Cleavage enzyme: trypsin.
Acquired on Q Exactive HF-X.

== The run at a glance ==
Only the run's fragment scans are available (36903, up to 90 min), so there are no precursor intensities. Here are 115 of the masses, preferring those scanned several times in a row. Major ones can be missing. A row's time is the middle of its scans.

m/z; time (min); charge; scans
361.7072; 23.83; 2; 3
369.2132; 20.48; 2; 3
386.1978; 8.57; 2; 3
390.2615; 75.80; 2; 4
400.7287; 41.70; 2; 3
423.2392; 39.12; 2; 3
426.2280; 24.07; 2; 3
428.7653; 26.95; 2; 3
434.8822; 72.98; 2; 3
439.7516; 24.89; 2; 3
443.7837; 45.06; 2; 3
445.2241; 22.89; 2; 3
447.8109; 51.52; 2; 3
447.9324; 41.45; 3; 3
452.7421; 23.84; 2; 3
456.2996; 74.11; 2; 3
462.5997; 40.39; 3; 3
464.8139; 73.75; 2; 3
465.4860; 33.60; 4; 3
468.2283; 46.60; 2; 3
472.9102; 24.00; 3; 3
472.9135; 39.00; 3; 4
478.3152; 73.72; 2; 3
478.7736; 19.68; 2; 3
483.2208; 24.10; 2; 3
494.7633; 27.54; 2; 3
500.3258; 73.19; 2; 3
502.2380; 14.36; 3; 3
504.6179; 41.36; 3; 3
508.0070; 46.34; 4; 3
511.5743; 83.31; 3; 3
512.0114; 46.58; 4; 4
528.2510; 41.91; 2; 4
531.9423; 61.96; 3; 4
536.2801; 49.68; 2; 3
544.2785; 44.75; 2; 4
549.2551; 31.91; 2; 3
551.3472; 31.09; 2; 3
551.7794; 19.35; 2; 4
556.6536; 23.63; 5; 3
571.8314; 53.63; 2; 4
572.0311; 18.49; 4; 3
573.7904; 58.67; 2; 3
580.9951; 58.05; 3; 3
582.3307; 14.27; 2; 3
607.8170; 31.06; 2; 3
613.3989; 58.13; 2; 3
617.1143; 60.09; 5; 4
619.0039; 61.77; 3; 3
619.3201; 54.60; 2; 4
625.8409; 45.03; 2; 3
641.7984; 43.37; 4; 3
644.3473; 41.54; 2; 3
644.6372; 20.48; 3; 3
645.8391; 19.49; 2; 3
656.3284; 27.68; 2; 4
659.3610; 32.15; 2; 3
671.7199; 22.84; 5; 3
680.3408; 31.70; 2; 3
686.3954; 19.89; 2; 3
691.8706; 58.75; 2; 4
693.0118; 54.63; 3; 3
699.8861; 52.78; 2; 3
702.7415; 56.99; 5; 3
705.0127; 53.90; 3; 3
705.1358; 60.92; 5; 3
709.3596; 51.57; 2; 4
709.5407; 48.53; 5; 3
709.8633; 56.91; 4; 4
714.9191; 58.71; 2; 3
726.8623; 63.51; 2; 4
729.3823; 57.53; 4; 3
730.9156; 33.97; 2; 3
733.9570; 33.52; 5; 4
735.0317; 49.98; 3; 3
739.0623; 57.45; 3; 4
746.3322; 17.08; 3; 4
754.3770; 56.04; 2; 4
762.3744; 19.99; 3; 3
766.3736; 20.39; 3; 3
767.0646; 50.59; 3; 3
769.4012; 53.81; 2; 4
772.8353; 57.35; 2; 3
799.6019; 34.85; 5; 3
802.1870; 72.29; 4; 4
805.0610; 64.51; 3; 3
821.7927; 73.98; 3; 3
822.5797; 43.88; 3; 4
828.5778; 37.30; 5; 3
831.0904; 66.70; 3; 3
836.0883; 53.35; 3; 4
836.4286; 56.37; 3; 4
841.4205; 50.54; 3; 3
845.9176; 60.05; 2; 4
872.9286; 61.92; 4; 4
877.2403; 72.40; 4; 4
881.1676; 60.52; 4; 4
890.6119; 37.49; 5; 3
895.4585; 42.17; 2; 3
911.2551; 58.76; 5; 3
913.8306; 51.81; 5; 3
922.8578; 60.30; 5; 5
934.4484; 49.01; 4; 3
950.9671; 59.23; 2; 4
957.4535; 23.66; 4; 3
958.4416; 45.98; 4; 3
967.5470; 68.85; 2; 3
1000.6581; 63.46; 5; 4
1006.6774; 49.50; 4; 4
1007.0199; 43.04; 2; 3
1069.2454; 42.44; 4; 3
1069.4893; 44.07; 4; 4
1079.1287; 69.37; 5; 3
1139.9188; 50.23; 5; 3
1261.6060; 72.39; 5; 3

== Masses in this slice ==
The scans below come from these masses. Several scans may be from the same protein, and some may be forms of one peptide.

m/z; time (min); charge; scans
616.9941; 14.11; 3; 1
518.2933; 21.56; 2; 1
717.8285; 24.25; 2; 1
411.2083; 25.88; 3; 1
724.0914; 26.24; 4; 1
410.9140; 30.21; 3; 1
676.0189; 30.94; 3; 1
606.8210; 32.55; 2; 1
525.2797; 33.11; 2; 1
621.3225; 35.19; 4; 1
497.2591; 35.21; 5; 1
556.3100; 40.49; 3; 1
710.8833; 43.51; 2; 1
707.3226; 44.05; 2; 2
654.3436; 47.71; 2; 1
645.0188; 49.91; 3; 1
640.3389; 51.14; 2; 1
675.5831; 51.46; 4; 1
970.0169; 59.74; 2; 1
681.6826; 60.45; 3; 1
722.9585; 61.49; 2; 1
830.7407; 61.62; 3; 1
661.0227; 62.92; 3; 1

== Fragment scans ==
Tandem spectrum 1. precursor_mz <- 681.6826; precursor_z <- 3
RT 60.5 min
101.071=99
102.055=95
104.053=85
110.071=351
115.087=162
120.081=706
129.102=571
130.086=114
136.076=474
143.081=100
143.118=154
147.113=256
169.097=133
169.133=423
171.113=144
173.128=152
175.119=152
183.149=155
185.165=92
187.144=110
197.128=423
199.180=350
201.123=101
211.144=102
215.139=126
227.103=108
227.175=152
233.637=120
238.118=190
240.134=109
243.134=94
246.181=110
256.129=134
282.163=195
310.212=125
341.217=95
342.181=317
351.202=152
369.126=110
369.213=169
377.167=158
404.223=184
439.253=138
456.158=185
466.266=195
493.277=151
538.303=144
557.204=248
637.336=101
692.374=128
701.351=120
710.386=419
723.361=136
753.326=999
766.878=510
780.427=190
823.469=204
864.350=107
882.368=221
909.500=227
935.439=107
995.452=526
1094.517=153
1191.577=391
What each peak is:
m/z 147.113: y1 +K
m/z 369.126: y2 +C(cys)
m/z 456.158: y3 +S
m/z 557.204: y4 +T
m/z 753.326: y6 +PV
m/z 377.167: y6^2+
m/z 882.368: y7 +E
m/z 995.452: y8 +L
m/z 1094.517: y9 +V
m/z 1191.577: y10 +P
m/z 766.878: y13^2+ +PPF
m/z 143.081: b2 +AA
m/z 240.134: b3 +P
m/z 129.102: y1-H2O
m/z 130.086: y1-NH3
m/z 864.350: y7-H2O
m/z 493.277: b6-H2O
m/z 115.087: a2
m/z 238.118: int(PAS-H2O)
m/z 256.129: int(PAS)
m/z 310.212: int(PVL)
m/z 342.181: int(PPF)
m/z 369.213: int(PASI)
m/z 439.253: int(PVLE)
m/z 466.266: int(PASIP)
m/z 538.303: int(PPFPV)
m/z 102.055: imm E
m/z 120.081: imm F
Top hit: AAPASIPPFPVLEPVTSC(cys)K - fairly high

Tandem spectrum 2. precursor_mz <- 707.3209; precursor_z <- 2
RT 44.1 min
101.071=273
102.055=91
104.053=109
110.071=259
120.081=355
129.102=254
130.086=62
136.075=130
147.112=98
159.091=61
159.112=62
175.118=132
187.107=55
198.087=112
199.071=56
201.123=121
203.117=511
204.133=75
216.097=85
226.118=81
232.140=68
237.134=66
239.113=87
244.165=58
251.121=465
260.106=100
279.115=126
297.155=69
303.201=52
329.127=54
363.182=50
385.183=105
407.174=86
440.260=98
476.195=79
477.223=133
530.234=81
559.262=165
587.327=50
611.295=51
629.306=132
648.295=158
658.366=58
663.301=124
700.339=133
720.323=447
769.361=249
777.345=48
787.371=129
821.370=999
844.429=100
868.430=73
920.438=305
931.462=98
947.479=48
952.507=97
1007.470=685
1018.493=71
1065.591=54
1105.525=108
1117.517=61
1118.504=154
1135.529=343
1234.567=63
What each peak is:
m/z 175.118: y1 +R
m/z 232.140: y2 +G
m/z 363.182: y3 +M
m/z 477.223: y4 +N
m/z 663.301: y5 +W
m/z 720.323: y6 +G
m/z 821.370: y7 +T
m/z 920.438: y8 +V
m/z 1007.470: y9 +S
m/z 1135.529: y10 +Q
m/z 279.115: b2 +FM
m/z 407.174: b3 +Q
m/z 1117.517: y10-H2O
m/z 1118.504: y10-NH3
m/z 559.262: y10-H2O^2+
m/z 476.195: b4-H2O
m/z 251.121: a2
m/z 159.112: int(SV-CO)
m/z 187.107: int(SV)
m/z 198.087: int(QS-H2O)
m/z 201.123: int(VT)
m/z 216.097: int(QS)
m/z 260.106: int(MQ)
m/z 101.071: imm Q
m/z 104.053: imm M
m/z 120.081: imm F
m/z 159.091: imm W
Top hit: FMQSVTGWNMGR - high
Probable co-eluting peptide: HTFSGVASVESSSGEAFHVGK, charge 3, m/z 707.34; its peaks: y1 147.112, y2 204.133, b2 239.113, y3 303.201, y4 440.260, b5 530.234, y5 587.327, b6 629.306, y6 658.366, b7 700.339, b8 787.371, y8 844.429, y9 931.462, y10 1018.493, y11 1105.525, y12 1234.567

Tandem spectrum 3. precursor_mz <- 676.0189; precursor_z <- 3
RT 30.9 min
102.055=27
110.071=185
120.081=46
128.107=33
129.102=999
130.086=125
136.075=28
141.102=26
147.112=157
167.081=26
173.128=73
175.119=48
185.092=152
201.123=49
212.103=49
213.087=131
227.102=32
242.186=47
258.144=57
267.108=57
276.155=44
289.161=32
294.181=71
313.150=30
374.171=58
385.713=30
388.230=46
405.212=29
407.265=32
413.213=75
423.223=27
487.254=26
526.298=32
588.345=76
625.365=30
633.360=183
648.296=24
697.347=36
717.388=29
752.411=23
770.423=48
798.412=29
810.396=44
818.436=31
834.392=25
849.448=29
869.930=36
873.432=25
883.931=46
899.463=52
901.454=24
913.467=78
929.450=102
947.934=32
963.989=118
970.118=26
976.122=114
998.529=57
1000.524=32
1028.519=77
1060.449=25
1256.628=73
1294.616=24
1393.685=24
What each peak is:
m/z 147.112: y1 +K
m/z 407.265: y3 +FL
m/z 633.360: y5 +PE
m/z 770.423: y6 +H
m/z 385.713: y6^2+
m/z 899.463: y7 +E
m/z 998.529: y8 +V
m/z 913.467: y16^2+
m/z 963.989: y17^2+ +T
m/z 201.123: b2 +VT
m/z 798.412: b8
m/z 929.450: b9 +M
m/z 1028.519: b10 +V
m/z 1256.628: b12 +VE
m/z 1393.685: b13 +H
m/z 697.347: b13^2+
m/z 810.396: b15^2+ +PE
m/z 883.931: b16^2+ +F
m/z 129.102: y1-H2O
m/z 130.086: y1-NH3
m/z 242.186: y2-H2O
m/z 752.411: y6-H2O
m/z 173.128: a2
m/z 901.454: a9
m/z 1000.524: a10
m/z 374.171: int(PEF)
m/z 487.254: int(PEFL)
m/z 102.055: imm E
m/z 110.071: imm H
m/z 120.081: imm F
Top hit: VTEARPGSMVVEHPEFLK - high

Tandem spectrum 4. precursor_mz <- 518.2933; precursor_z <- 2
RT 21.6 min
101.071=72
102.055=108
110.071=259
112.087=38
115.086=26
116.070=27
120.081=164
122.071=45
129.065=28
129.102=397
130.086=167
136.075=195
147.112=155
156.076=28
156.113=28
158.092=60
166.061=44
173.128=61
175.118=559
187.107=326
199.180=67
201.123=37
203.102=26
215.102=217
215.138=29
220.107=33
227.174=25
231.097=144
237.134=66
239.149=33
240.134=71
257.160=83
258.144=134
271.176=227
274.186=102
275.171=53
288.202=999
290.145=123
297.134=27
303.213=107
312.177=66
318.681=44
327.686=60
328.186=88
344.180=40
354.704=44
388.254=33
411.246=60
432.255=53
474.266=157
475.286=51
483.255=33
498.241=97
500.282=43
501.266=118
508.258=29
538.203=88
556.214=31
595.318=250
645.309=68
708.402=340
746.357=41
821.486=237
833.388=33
What each peak is:
m/z 175.118: y1 +R
m/z 303.213: y2 +K
m/z 432.255: y3 +E
m/z 595.318: y4 +Y
m/z 708.402: y5 +L
m/z 354.704: y5^2+
m/z 821.486: y6 +I
m/z 411.246: y6^2+
m/z 215.102: b2 +DV
m/z 328.186: b3 +I
m/z 158.092: y1-NH3
m/z 187.107: a2
m/z 102.055: imm E
m/z 112.087: imm R-NH3
m/z 136.075: imm Y
Top hit: DVILYEKR - high

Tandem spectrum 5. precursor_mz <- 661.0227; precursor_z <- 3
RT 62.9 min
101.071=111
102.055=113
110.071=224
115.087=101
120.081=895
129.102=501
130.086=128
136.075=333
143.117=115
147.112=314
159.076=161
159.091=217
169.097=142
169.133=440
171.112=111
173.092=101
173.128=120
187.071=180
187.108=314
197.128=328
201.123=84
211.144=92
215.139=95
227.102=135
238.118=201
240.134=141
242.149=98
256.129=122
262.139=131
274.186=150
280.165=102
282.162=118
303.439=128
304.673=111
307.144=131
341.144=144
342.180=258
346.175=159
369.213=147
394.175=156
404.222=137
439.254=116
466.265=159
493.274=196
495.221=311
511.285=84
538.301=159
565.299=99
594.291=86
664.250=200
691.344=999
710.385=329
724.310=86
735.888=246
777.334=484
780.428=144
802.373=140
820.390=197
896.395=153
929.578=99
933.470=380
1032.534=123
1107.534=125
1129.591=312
Compared with scan 1, the neutral mass is about 61.98 Da lighter. Recurring here: that scan's b3 and y1. Moved by the same mass, divided by the ion's charge: that scan's y2 to 307.144, y3 to 394.175, y4 to 495.221, y6 to 691.344, y6^2+ to 346.175.
What each peak is:
m/z 147.112: y1 +K
m/z 307.144: y2 +C(cam)
m/z 394.175: y3 +S
m/z 495.221: y4 +T
m/z 594.291: y5 +V
m/z 691.344: y6 +P
m/z 346.175: y6^2+
m/z 820.390: y7 +E
m/z 933.470: y8 +L
m/z 1032.534: y9 +V
m/z 1129.591: y10 +P
m/z 565.299: y10^2+
m/z 735.888: y13^2+ +PPF
m/z 240.134: b3 +AAP
m/z 511.285: b6 +ASI
m/z 129.102: y1-H2O
m/z 130.086: y1-NH3
m/z 802.373: y7-H2O
m/z 493.274: b6-H2O
m/z 115.087: a2
m/z 238.118: int(PAS-H2O)
m/z 256.129: int(PAS)
m/z 342.180: int(PPF)
m/z 369.213: int(PASI)
m/z 439.254: int(PVLE)
m/z 466.265: int(PASIP)
m/z 538.301: int(PPFPV)
m/z 102.055: imm E
m/z 120.081: imm F
Top hit: AAPASIPPFPVLEPVTSC(cam)K - high

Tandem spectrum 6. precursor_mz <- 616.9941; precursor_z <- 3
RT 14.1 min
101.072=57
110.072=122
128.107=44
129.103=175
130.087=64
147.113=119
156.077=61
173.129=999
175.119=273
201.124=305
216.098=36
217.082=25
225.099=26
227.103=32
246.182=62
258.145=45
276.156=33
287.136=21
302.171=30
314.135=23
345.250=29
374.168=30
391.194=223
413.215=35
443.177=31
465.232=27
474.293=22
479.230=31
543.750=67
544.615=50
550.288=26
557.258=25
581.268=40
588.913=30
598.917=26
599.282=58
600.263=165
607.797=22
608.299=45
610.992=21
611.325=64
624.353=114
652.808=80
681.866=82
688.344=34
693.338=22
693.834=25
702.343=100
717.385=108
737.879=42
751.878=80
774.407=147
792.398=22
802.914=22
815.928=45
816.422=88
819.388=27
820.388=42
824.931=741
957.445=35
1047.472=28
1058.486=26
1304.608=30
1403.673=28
What each peak is:
m/z 147.113: y1 +K
m/z 246.182: y2 +V
m/z 345.250: y3 +V
m/z 173.129: y3^2+
m/z 474.293: y4 +E
m/z 624.353: y11^2+
m/z 681.866: y12^2+ +D
m/z 717.385: y13^2+ +A
m/z 774.407: y14^2+ +N
m/z 824.931: y15^2+ +T
m/z 550.288: y15^3+
m/z 201.124: b2 +TV
m/z 302.171: b3 +T
m/z 688.344: b13^2+
m/z 129.103: y1-H2O
m/z 130.087: y1-NH3
m/z 815.928: y15-H2O^2+
m/z 816.422: y15-NH3^2+
m/z 610.992: precursor-H2O^3+
m/z 611.325: precursor-NH3^3+
m/z 216.098: int(TN)
m/z 258.145: int(KE)
m/z 287.136: int(TNA)
Top hit: TVTNADGRTETTKEVVK - high

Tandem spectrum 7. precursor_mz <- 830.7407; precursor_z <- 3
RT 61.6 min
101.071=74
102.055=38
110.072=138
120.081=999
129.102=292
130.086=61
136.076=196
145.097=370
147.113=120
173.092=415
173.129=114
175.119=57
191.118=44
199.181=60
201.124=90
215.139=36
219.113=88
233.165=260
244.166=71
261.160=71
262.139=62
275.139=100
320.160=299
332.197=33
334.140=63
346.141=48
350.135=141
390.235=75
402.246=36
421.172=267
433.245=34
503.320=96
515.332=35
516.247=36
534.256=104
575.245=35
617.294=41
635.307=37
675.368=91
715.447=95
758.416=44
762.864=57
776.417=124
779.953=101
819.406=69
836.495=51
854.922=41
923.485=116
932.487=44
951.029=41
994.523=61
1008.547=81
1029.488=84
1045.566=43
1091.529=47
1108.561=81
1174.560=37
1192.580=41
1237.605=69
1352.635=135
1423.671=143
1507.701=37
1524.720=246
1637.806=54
What each peak is:
m/z 147.113: y1 +K
m/z 262.139: y2 +D
m/z 390.235: y3 +K
m/z 503.320: y4 +I
m/z 675.368: y6 +GD
m/z 776.417: y7 +T
m/z 923.485: y8 +F
m/z 994.523: y9 +A
m/z 1108.561: y10 +N
m/z 1237.605: y11 +E
m/z 1352.635: y12 +D
m/z 1423.671: y13 +A
m/z 1524.720: y14 +T
m/z 762.864: y14^2+
m/z 1637.806: y15 +I
m/z 819.406: y15^2+
m/z 854.922: y16^2+ +A
m/z 1029.488: y19^2+ +SDF
m/z 173.092: b2 +TA
m/z 320.160: b3 +F
m/z 433.245: b4 +I
m/z 635.307: b6 +SD
m/z 129.102: y1-H2O
m/z 130.086: y1-NH3
m/z 1091.529: y10-NH3
m/z 1507.701: y14-NH3
m/z 617.294: b6-H2O
m/z 145.097: a2
m/z 173.129: int(IS-CO)
m/z 191.118: int(AF-CO)
m/z 201.124: int(IS)
m/z 215.139: int(IT)
m/z 219.113: int(AF)
m/z 233.165: int(FI-CO)
m/z 261.160: int(FI)
m/z 332.197: int(AFI)
m/z 334.140: int(DFA)
m/z 350.135: int(SDF)
m/z 421.172: int(SDFA)
m/z 102.055: imm E
m/z 120.081: imm F
Top hit: TAFISDFAITADENAFTGDIKDK - high

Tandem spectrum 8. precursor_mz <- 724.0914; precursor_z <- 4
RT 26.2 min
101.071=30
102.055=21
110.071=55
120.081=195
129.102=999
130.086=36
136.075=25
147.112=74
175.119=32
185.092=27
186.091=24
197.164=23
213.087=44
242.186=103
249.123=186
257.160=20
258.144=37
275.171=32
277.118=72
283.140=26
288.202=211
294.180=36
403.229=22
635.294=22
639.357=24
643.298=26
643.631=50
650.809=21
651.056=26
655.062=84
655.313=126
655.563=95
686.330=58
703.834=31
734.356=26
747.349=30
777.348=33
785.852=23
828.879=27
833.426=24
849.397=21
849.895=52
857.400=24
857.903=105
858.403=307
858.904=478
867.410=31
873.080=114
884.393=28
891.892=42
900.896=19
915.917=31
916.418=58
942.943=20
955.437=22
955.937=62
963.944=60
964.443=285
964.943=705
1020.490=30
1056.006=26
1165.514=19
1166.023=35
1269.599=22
What each peak is:
m/z 175.119: y1 +R
m/z 288.202: y2 +L
m/z 403.229: y3 +D
m/z 639.357: y5 +HV
m/z 1269.599: y10
m/z 703.834: y11^2+ +H
m/z 747.349: y12^2+ +S
m/z 828.879: y13^2+ +Y
m/z 1020.490: y17^2+
m/z 1056.006: y18^2+ +A
m/z 873.080: y23^3+
m/z 655.062: y23^4+
m/z 277.118: b2 +FE
m/z 884.393: y14-NH3^2+
m/z 249.123: a2
m/z 283.140: int(PGQ)
m/z 101.071: imm Q
m/z 102.055: imm E
m/z 110.071: imm H
m/z 120.081: imm F
m/z 136.075: imm Y
m/z 655.313: y23^4+ iso1
m/z 655.563: y23^4+ iso2
Top hit: FEPGQSHAGVVQYSHNQMQEHVDLR - fairly high

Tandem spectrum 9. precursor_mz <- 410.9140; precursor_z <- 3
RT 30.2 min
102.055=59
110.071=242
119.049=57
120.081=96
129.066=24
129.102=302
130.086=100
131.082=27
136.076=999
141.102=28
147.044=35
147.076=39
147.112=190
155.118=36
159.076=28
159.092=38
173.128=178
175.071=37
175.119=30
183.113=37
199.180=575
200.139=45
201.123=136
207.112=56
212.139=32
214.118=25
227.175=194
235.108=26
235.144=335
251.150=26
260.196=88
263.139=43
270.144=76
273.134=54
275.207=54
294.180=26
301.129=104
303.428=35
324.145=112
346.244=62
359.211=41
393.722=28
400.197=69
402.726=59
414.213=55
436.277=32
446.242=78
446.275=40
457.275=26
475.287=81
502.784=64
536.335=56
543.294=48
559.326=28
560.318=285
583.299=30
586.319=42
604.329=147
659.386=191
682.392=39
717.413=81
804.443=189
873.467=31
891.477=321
What each peak is:
m/z 147.112: y1 +K
m/z 275.207: y2 +K
m/z 346.244: y3 +A
m/z 475.287: y4 +E
m/z 604.329: y5 +E
m/z 717.413: y6 +L
m/z 359.211: y6^2+
m/z 804.443: y7 +S
m/z 402.726: y7^2+
m/z 891.477: y8 +S
m/z 446.242: y8^2+
m/z 502.784: y9^2+ +L
m/z 559.326: y10^2+ +L
m/z 227.175: b2 +LL
m/z 129.102: y1-H2O
m/z 130.086: y1-NH3
m/z 457.275: y4-H2O
m/z 586.319: y5-H2O
m/z 393.722: y7-H2O^2+
m/z 873.467: y8-H2O
m/z 199.180: a2
m/z 102.055: imm E
Top hit: LLLSSLEEAKK - high

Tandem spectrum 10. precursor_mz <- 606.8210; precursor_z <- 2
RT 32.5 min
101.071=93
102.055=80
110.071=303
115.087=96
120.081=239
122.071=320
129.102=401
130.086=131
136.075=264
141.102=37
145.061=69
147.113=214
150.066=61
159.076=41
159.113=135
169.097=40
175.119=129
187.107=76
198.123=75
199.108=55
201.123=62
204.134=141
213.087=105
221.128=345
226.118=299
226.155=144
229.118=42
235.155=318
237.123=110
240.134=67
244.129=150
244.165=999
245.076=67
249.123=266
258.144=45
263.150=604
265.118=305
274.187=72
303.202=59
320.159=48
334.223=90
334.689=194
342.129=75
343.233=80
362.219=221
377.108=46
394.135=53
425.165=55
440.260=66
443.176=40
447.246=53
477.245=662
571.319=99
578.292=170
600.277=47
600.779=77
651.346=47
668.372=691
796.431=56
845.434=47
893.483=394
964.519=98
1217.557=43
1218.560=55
What each peak is:
m/z 175.119: y1 +R
m/z 571.319: y5
m/z 668.372: y6 +P
m/z 334.689: y6^2+
m/z 796.431: y7 +Q
m/z 893.483: y8 +P
m/z 447.246: y8^2+
m/z 964.519: y9 +A
m/z 249.123: b2 +TF
m/z 320.159: b3 +A
m/z 651.346: y6-NH3
m/z 221.128: a2
m/z 477.245: int(PQPPG)
m/z 101.071: imm Q
m/z 102.055: imm E
m/z 120.081: imm F
Top hit: TFAPQPPGLER - high

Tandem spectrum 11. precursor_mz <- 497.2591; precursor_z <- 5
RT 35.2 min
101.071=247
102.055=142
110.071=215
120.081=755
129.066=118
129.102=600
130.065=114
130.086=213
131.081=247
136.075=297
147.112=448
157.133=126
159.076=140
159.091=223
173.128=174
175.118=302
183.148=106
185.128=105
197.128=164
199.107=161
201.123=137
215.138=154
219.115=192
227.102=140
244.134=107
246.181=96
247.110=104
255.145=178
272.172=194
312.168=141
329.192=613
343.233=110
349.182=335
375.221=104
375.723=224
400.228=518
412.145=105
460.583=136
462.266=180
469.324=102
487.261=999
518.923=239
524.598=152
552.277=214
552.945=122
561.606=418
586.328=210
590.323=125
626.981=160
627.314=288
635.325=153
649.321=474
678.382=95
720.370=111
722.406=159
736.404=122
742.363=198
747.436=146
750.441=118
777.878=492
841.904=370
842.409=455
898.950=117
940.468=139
What each peak is:
m/z 175.118: y1 +R
m/z 272.172: y2 +P
m/z 329.192: y3 +G
m/z 400.228: y4 +A
m/z 487.261: y5 +S
m/z 244.134: y5^2+
m/z 586.328: y6 +V
m/z 649.321: b11^2+
m/z 742.363: b12^2+ +W
m/z 777.878: b13^2+ +A
m/z 518.923: b13^3+
m/z 841.904: b14^2+ +Q
m/z 561.606: b14^3+
m/z 255.145: y2-NH3
m/z 312.168: y3-NH3
m/z 940.468: b16-NH3^2+
m/z 129.066: int(AG)
m/z 131.081: int(SA-CO)
m/z 159.076: int(SA)
m/z 173.128: int(TV-CO)
m/z 197.128: int(LT-H2O)
m/z 199.107: int(PE-CO)
m/z 201.123: int(TV)
m/z 215.138: int(LT)
m/z 227.102: int(PE)
m/z 101.071: imm Q
m/z 102.055: imm E
m/z 110.071: imm H
m/z 159.091: imm W
m/z 842.409: b14^2+ iso1
Top hit: DGRPEIQLHNHWAQLTVSAGPR - fairly high

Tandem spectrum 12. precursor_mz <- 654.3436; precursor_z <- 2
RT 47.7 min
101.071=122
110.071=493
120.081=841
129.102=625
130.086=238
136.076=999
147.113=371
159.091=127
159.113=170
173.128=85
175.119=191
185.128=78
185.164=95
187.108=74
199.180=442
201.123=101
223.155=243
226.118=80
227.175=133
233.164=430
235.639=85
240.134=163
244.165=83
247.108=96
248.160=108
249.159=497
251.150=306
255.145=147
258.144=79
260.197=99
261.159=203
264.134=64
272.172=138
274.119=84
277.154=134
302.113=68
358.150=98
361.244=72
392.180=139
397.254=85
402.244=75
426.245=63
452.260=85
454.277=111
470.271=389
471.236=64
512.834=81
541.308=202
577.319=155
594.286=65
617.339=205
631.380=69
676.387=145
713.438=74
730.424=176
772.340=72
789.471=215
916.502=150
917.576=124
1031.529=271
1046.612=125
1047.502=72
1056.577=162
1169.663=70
What each peak is:
m/z 147.113: y1 +K
m/z 260.197: y2 +I
m/z 397.254: y3 +H
m/z 454.277: y4 +G
m/z 617.339: y5 +Y
m/z 730.424: y6 +I
m/z 916.502: y7 +W
m/z 1031.529: y8 +D
m/z 277.154: b2 +YL
m/z 392.180: b3 +D
m/z 129.102: y1-H2O
m/z 130.086: y1-NH3
m/z 249.159: a2
m/z 358.150: int(YGH)
m/z 471.236: int(IYGH)
m/z 110.071: imm H
m/z 136.076: imm Y
m/z 159.091: imm W
Top hit: YLDWIYGHIK - high

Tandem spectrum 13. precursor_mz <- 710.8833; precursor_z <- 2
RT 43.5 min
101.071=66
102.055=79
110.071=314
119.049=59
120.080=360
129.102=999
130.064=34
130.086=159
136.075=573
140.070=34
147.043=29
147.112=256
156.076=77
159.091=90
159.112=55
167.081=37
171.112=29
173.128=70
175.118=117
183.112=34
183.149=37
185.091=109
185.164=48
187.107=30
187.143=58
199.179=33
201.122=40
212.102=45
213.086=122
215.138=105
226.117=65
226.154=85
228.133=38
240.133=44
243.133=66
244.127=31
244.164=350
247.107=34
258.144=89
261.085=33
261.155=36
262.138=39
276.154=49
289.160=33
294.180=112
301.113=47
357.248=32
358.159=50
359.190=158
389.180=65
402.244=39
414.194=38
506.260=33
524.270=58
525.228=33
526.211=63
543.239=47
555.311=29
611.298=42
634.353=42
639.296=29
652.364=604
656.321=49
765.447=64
What each peak is:
m/z 147.112: y1 +K
m/z 262.138: y2 +D
m/z 359.190: y3 +P
m/z 555.311: y5 +PV
m/z 652.364: y6 +P
m/z 765.447: y7 +I
m/z 243.133: b2 +IE
m/z 358.159: b3 +D
m/z 543.239: b5 +AN
m/z 656.321: b6 +L
m/z 129.102: y1-H2O
m/z 130.086: y1-NH3
m/z 244.127: y2-H2O
m/z 634.353: y6-H2O
m/z 525.228: b5-H2O
m/z 526.211: b5-NH3
m/z 639.296: b6-NH3
m/z 215.138: a2
m/z 294.180: int(PPV)
m/z 301.113: int(DAN)
m/z 414.194: int(DANL)
m/z 506.260: int(PPVPD)
m/z 102.055: imm E
Top hit: IEDANLIPPVPDK - high

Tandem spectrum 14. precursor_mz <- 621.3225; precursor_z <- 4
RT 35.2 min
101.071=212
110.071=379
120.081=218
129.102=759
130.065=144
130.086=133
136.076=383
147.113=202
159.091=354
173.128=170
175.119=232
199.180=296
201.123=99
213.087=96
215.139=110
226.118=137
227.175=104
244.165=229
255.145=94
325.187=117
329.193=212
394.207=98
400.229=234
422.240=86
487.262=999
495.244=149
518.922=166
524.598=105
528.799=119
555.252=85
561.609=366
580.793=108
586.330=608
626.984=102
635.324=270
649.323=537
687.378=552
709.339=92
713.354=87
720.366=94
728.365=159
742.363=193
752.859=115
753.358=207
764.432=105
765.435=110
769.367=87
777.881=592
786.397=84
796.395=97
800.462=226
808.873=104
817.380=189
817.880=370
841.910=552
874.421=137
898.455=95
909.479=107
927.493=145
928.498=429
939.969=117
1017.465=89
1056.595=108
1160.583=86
The same neutral mass as scan 11, at another charge and at about the same time. The peaks in common include that scan's b13^3+, b14^2+, b14^3+, y1, y3, y4, y5 and y6.
What each peak is:
m/z 175.119: y1 +R
m/z 329.193: y3 +GP
m/z 400.229: y4 +A
m/z 487.262: y5 +S
m/z 586.330: y6 +V
m/z 687.378: y7 +T
m/z 800.462: y8 +L
m/z 555.252: b5
m/z 796.395: b7 +IQ
m/z 909.479: b8 +L
m/z 1160.583: b10 +HN
m/z 580.793: b10^2+
m/z 649.323: b11^2+ +H
m/z 742.363: b12^2+ +W
m/z 495.244: b12^3+
m/z 777.881: b13^2+ +A
m/z 518.922: b13^3+
m/z 841.910: b14^2+ +Q
m/z 561.609: b14^3+
m/z 898.455: b15^2+ +L
m/z 255.145: y2-NH3
m/z 769.367: b13-NH3^2+
m/z 939.969: b16-H2O^2+
m/z 173.128: int(TV-CO)
m/z 201.123: int(TV)
m/z 215.139: int(LT)
m/z 226.118: int(AGP)
m/z 101.071: imm Q
m/z 110.071: imm H
m/z 159.091: imm W
Top hit: DGRPEIQLHNHWAQLTVSAGPR - high

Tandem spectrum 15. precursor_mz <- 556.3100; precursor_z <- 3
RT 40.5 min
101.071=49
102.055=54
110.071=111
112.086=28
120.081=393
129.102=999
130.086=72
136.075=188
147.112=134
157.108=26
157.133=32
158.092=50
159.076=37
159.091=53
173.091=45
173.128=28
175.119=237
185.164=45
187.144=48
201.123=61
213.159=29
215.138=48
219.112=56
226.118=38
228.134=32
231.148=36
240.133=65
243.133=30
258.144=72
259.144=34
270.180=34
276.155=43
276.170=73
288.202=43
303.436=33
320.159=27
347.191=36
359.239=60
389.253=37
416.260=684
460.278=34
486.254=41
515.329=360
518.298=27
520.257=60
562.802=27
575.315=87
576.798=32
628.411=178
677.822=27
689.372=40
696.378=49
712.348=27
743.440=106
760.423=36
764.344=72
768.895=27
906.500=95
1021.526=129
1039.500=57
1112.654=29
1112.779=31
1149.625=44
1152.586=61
What each peak is:
m/z 175.119: y1 +R
m/z 288.202: y2 +L
m/z 359.239: y3 +A
m/z 416.260: y4 +G
m/z 515.329: y5 +V
m/z 628.411: y6 +L
m/z 743.440: y7 +D
m/z 906.500: y8 +Y
m/z 1021.526: y9 +D
m/z 1149.625: y10 +K
m/z 575.315: y10^2+
m/z 696.378: y12^2+ +LE
m/z 760.423: y13^2+ +K
m/z 276.170: b2 +FK
m/z 389.253: b3 +L
m/z 518.298: b4 +E
m/z 1039.500: b8
m/z 520.257: b8^2+
m/z 1152.586: b9 +L
m/z 576.798: b9^2+
m/z 157.108: y1-H2O
m/z 158.092: y1-NH3
m/z 259.144: b2-NH3
m/z 185.164: int(LV-CO)
m/z 213.159: int(LV)
m/z 215.138: int(LE-CO)
m/z 228.134: int(VGA)
m/z 240.133: int(EK-H2O)
m/z 243.133: int(LE)
m/z 258.144: int(EK)
m/z 270.180: int(LVG)
m/z 486.254: int(LEKD)
m/z 102.055: imm E
m/z 112.086: imm R-NH3
m/z 120.081: imm F
m/z 136.075: imm Y
Top hit: FKLEKDYDLVGALR - high

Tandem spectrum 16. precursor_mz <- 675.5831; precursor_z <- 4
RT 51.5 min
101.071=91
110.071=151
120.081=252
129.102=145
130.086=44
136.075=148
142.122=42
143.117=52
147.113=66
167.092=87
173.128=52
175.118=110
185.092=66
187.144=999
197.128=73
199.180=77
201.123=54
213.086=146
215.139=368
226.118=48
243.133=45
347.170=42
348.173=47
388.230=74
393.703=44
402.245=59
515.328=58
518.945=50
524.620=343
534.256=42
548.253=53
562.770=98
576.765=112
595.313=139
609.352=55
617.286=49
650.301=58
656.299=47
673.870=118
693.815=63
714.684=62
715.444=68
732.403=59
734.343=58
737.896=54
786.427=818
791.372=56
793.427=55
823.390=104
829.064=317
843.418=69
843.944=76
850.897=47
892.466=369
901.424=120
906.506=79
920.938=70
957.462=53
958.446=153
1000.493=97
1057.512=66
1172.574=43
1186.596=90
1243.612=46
What each peak is:
m/z 175.118: y1 +R
m/z 388.230: y3 +NV
m/z 843.418: y6 +FNH(cam)
m/z 958.446: y7 +D
m/z 1057.512: y8 +V
m/z 1243.612: y10 +SV
m/z 714.684: y17^3+
m/z 791.372: y19^3+ +DD
m/z 829.064: y20^3+ +L
m/z 215.139: b2 +TI
m/z 1172.574: b10
m/z 197.128: b2-H2O
m/z 187.144: a2
m/z 110.071: imm H
m/z 120.081: imm F
Top hit: TILDDLRTEDHFSVVDFNH(cam)NVR - very low or TILDDLRTEDH(cam)FSVVDFNHNVR - very low or TILDDLRTEDHFSVVD(cam)FNHNVR - very low
Same sequence; the site is what is uncertain.

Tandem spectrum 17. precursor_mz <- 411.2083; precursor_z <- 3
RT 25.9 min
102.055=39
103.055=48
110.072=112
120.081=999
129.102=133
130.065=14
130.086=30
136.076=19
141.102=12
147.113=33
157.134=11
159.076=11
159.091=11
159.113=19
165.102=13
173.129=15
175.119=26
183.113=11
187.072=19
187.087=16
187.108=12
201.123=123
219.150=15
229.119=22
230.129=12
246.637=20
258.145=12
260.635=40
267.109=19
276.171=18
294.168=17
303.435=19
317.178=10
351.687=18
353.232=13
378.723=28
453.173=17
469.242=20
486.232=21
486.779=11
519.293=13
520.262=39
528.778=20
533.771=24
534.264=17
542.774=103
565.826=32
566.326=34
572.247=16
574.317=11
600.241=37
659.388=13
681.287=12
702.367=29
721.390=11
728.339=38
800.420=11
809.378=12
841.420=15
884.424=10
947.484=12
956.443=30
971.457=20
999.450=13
What each peak is:
m/z 147.113: y1 +K
m/z 884.424: b8
m/z 971.457: b9 +S
m/z 486.232: b9^2+
m/z 129.102: y1-H2O
m/z 130.086: y1-NH3
m/z 159.113: int(VS-CO)
m/z 187.108: int(VS)
m/z 110.072: imm H
m/z 120.081: imm F
Top hit: LFSQGHDVSNK - medium

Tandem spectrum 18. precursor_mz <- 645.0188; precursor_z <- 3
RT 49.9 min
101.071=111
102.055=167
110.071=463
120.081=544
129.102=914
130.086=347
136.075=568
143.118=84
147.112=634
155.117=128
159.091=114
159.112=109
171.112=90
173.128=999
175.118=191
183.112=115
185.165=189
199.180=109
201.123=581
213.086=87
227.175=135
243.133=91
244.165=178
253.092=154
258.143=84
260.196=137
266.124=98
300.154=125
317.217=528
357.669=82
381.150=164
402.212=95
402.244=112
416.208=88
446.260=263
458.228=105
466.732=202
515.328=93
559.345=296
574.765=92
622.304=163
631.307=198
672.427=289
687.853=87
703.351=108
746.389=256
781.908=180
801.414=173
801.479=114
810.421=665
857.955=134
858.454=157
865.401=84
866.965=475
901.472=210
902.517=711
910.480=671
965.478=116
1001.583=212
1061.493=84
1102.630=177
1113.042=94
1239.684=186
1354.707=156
What each peak is:
m/z 147.112: y1 +K
m/z 260.196: y2 +L
m/z 317.217: y3 +G
m/z 159.112: y3^2+
m/z 446.260: y4 +E
m/z 559.345: y5 +L
m/z 672.427: y6 +I
m/z 801.479: y7 +E
m/z 902.517: y8 +T
m/z 1001.583: y9 +V
m/z 1102.630: y10 +T
m/z 1239.684: y11 +H
m/z 1354.707: y12 +D
m/z 746.389: y13^2+ +H
m/z 781.908: y14^2+ +A
m/z 810.421: y15^2+ +G
m/z 866.965: y16^2+ +L
m/z 910.480: y17^2+ +S
m/z 201.123: b2 +LS
m/z 416.208: b8^2+
m/z 466.732: b9^2+ +T
m/z 631.307: b12^2+ +VTE
m/z 687.853: b13^2+ +I
m/z 129.102: y1-H2O
m/z 130.086: y1-NH3
m/z 801.414: y15-H2O^2+
m/z 857.955: y16-H2O^2+
m/z 858.454: y16-NH3^2+
m/z 901.472: y17-H2O^2+
m/z 183.112: b2-H2O
m/z 622.304: b12-H2O^2+
m/z 173.128: a2
m/z 143.118: int(LG-CO)
m/z 171.112: int(LG)
m/z 199.180: int(IL-CO)
m/z 227.175: int(IL)
m/z 243.133: int(EI)
m/z 253.092: int(HD)
m/z 258.143: int(SLG)
m/z 266.124: int(GAH)
m/z 300.154: int(LEG)
m/z 381.150: int(GAHD)
m/z 102.055: imm E
m/z 110.071: imm H
Top hit: LSLGAHDHTVTEILEGLK - high

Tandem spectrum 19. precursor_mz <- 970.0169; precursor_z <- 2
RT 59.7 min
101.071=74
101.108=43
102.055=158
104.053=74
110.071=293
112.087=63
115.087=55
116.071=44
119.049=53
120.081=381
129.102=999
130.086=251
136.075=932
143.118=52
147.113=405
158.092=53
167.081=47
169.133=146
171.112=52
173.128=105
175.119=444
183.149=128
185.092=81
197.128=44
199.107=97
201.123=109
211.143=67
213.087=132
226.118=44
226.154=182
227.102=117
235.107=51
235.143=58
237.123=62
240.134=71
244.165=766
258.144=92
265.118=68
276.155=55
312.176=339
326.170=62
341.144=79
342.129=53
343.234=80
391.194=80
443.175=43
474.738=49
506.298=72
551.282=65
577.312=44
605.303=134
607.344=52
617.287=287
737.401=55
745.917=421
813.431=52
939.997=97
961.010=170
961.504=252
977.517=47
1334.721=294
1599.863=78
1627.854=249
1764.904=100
What each peak is:
m/z 175.119: y1 +R
m/z 312.176: y2 +H
m/z 977.517: y7
m/z 1334.721: y10 +PFL
m/z 745.917: y11^2+ +R
m/z 235.107: b2 +FS
m/z 605.303: b5 +VDR
m/z 1627.854: b13
m/z 1764.904: b14 +H
m/z 158.092: y1-NH3
m/z 737.401: y11-NH3^2+
m/z 961.010: precursor-H2O^2+
m/z 961.504: precursor-NH3^2+
m/z 102.055: imm E
m/z 110.071: imm H
m/z 112.087: imm R-NH3
m/z 120.081: imm F
m/z 136.075: imm Y
Top hit: FSVDRPFLFLIYEHR - fairly high

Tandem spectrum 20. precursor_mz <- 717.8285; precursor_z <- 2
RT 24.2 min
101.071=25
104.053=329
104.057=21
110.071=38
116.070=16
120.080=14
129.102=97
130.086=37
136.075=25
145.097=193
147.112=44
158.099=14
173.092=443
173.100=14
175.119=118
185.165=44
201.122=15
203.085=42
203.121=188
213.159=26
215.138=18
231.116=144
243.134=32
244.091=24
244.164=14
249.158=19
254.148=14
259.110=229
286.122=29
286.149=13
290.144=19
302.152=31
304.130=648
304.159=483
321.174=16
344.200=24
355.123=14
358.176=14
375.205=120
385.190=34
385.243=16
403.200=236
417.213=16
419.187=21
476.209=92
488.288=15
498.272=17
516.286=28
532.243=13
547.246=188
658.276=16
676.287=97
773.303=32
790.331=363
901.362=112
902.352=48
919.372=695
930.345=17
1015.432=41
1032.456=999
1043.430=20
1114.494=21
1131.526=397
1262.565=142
What each peak is:
m/z 175.119: y1 +R
m/z 304.159: y2 +E
m/z 419.187: y3 +D
m/z 476.209: y4 +G
m/z 547.246: y5 +A
m/z 676.287: y6 +E
m/z 790.331: y7 +N
m/z 919.372: y8 +E
m/z 1032.456: y9 +I
m/z 1131.526: y10 +V
m/z 1262.565: y11 +M
m/z 173.092: b2 +TA
m/z 304.130: b3 +M
m/z 403.200: b4 +V
m/z 516.286: b5 +I
m/z 286.149: y2-H2O
m/z 658.276: y6-H2O
m/z 773.303: y7-NH3
m/z 901.362: y8-H2O
m/z 902.352: y8-NH3
m/z 1015.432: y9-NH3
m/z 286.122: b3-H2O
m/z 385.190: b4-H2O
m/z 498.272: b5-H2O
m/z 145.097: a2
m/z 375.205: a4
m/z 488.288: a5
m/z 185.165: int(VI-CO)
m/z 203.085: int(AM)
m/z 203.121: int(MV-CO)
m/z 213.159: int(VI)
m/z 215.138: int(IE-CO)
m/z 231.116: int(MV)
m/z 243.134: int(IE)
m/z 244.091: int(EN)
m/z 302.152: int(AMV)
m/z 344.200: int(MVI)
m/z 104.053: imm M
Top hit: TAMVIENEAGDER - high

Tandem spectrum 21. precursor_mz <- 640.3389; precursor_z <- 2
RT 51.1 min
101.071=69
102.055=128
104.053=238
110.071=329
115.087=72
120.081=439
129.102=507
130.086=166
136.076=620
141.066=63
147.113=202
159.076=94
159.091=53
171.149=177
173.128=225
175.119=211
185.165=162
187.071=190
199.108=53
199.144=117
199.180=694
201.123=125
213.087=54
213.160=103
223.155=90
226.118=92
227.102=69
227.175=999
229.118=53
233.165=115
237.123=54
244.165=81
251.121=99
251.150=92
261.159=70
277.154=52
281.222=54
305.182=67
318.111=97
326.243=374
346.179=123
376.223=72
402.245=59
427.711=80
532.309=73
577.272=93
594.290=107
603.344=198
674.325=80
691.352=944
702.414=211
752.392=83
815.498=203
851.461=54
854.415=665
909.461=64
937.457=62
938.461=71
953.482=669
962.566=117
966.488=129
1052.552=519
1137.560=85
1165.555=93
What each peak is:
m/z 147.113: y1 +K
m/z 305.182: y3 +GT
m/z 532.309: y5 +NL
m/z 603.344: y6 +A
m/z 702.414: y7 +V
m/z 815.498: y8 +L
m/z 962.566: y9 +F
m/z 187.071: b2 +GE
m/z 318.111: b3 +M
m/z 129.102: y1-H2O
m/z 130.086: y1-NH3
m/z 159.076: a2
m/z 102.055: imm E
m/z 104.053: imm M
m/z 120.081: imm F
Top hit: GEMFLVANLGTK - high

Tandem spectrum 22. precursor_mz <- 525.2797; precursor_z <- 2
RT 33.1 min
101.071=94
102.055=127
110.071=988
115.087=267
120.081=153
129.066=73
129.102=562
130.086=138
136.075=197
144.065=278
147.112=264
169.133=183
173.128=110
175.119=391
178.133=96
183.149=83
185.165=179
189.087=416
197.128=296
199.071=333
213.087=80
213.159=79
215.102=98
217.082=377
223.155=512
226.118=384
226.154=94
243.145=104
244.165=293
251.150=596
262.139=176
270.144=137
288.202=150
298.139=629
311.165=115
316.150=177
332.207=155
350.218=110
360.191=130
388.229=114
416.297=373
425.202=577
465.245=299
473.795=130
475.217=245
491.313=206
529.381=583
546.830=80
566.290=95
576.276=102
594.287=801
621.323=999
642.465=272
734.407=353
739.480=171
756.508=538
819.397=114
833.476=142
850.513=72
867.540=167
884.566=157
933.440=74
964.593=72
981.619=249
What each peak is:
m/z 147.112: y1 +K
m/z 262.139: y2 +D
m/z 425.202: y3 +Y
m/z 621.323: y5 +PV
m/z 311.165: y5^2+
m/z 734.407: y6 +L
m/z 833.476: y7 +V
m/z 217.082: b2 +DT
m/z 316.150: b3 +V
m/z 129.102: y1-H2O
m/z 130.086: y1-NH3
m/z 199.071: b2-H2O
m/z 298.139: b3-H2O
m/z 189.087: a2
m/z 360.191: int(PVY)
m/z 475.217: int(PVYD)
m/z 136.075: imm Y
Top hit: DTVLPVYDK - high

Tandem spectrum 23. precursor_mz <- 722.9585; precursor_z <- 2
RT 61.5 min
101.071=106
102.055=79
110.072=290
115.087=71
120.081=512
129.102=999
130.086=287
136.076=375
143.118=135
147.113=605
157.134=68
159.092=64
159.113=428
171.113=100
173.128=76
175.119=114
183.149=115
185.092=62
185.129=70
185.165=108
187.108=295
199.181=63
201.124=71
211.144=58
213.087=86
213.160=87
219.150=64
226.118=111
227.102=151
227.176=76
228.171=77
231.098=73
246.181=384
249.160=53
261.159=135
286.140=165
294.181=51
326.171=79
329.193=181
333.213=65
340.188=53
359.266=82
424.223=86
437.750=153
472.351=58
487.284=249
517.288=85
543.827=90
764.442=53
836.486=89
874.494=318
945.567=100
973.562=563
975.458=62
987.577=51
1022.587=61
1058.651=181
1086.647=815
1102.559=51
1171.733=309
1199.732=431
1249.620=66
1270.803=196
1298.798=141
What each peak is:
m/z 147.113: y1 +K
m/z 246.181: y2 +V
m/z 359.266: y3 +I
m/z 472.351: y4 +L
m/z 517.288: b4
m/z 874.494: b7 +PFL
m/z 437.750: b7^2+
m/z 973.562: b8 +V
m/z 487.284: b8^2+
m/z 1086.647: b9 +L
m/z 543.827: b9^2+
m/z 1199.732: b10 +I
m/z 1298.798: b11 +V
m/z 129.102: y1-H2O
m/z 130.086: y1-NH3
m/z 228.171: y2-H2O
m/z 219.150: a2
m/z 945.567: a8
m/z 1058.651: a9
m/z 1171.733: a10
m/z 1270.803: a11
m/z 185.165: int(LV-CO)
m/z 199.181: int(LI-CO)
m/z 213.160: int(LV)
m/z 227.176: int(LI)
m/z 261.159: int(FL)
m/z 120.081: imm F
Top hit: VFNRPFLVLIVK - high

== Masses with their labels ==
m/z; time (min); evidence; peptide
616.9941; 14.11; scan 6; TVTNADGRTETTKEVVK
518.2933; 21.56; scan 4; DVILYEKR
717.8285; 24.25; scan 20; TAMVIENEAGDER
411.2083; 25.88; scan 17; LFSQGHDVSNK (uncertain)
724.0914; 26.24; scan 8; FEPGQSHAGVVQYSHNQMQEHVDLR
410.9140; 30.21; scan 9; LLLSSLEEAKK
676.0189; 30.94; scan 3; VTEARPGSMVVEHPEFLK
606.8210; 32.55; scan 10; TFAPQPPGLER
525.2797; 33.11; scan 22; DTVLPVYDK
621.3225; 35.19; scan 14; DGRPEIQLHNHWAQLTVSAGPR
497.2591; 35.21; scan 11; DGRPEIQLHNHWAQLTVSAGPR
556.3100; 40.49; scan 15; FKLEKDYDLVGALR
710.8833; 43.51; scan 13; IEDANLIPPVPDK
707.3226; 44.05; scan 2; FMQSVTGWNMGR
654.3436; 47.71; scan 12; YLDWIYGHIK
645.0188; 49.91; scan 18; LSLGAHDHTVTEILEGLK
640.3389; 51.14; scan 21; GEMFLVANLGTK
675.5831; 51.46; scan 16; TILDDLRTEDHFSVVDFNH(cam)NVR (only a guess)
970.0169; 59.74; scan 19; FSVDRPFLFLIYEHR
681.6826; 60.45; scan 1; AAPASIPPFPVLEPVTSC(cys)K
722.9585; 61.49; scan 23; VFNRPFLVLIVK
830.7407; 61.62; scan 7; TAFISDFAITADENAFTGDIKDK
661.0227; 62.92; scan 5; AAPASIPPFPVLEPVTSC(cam)K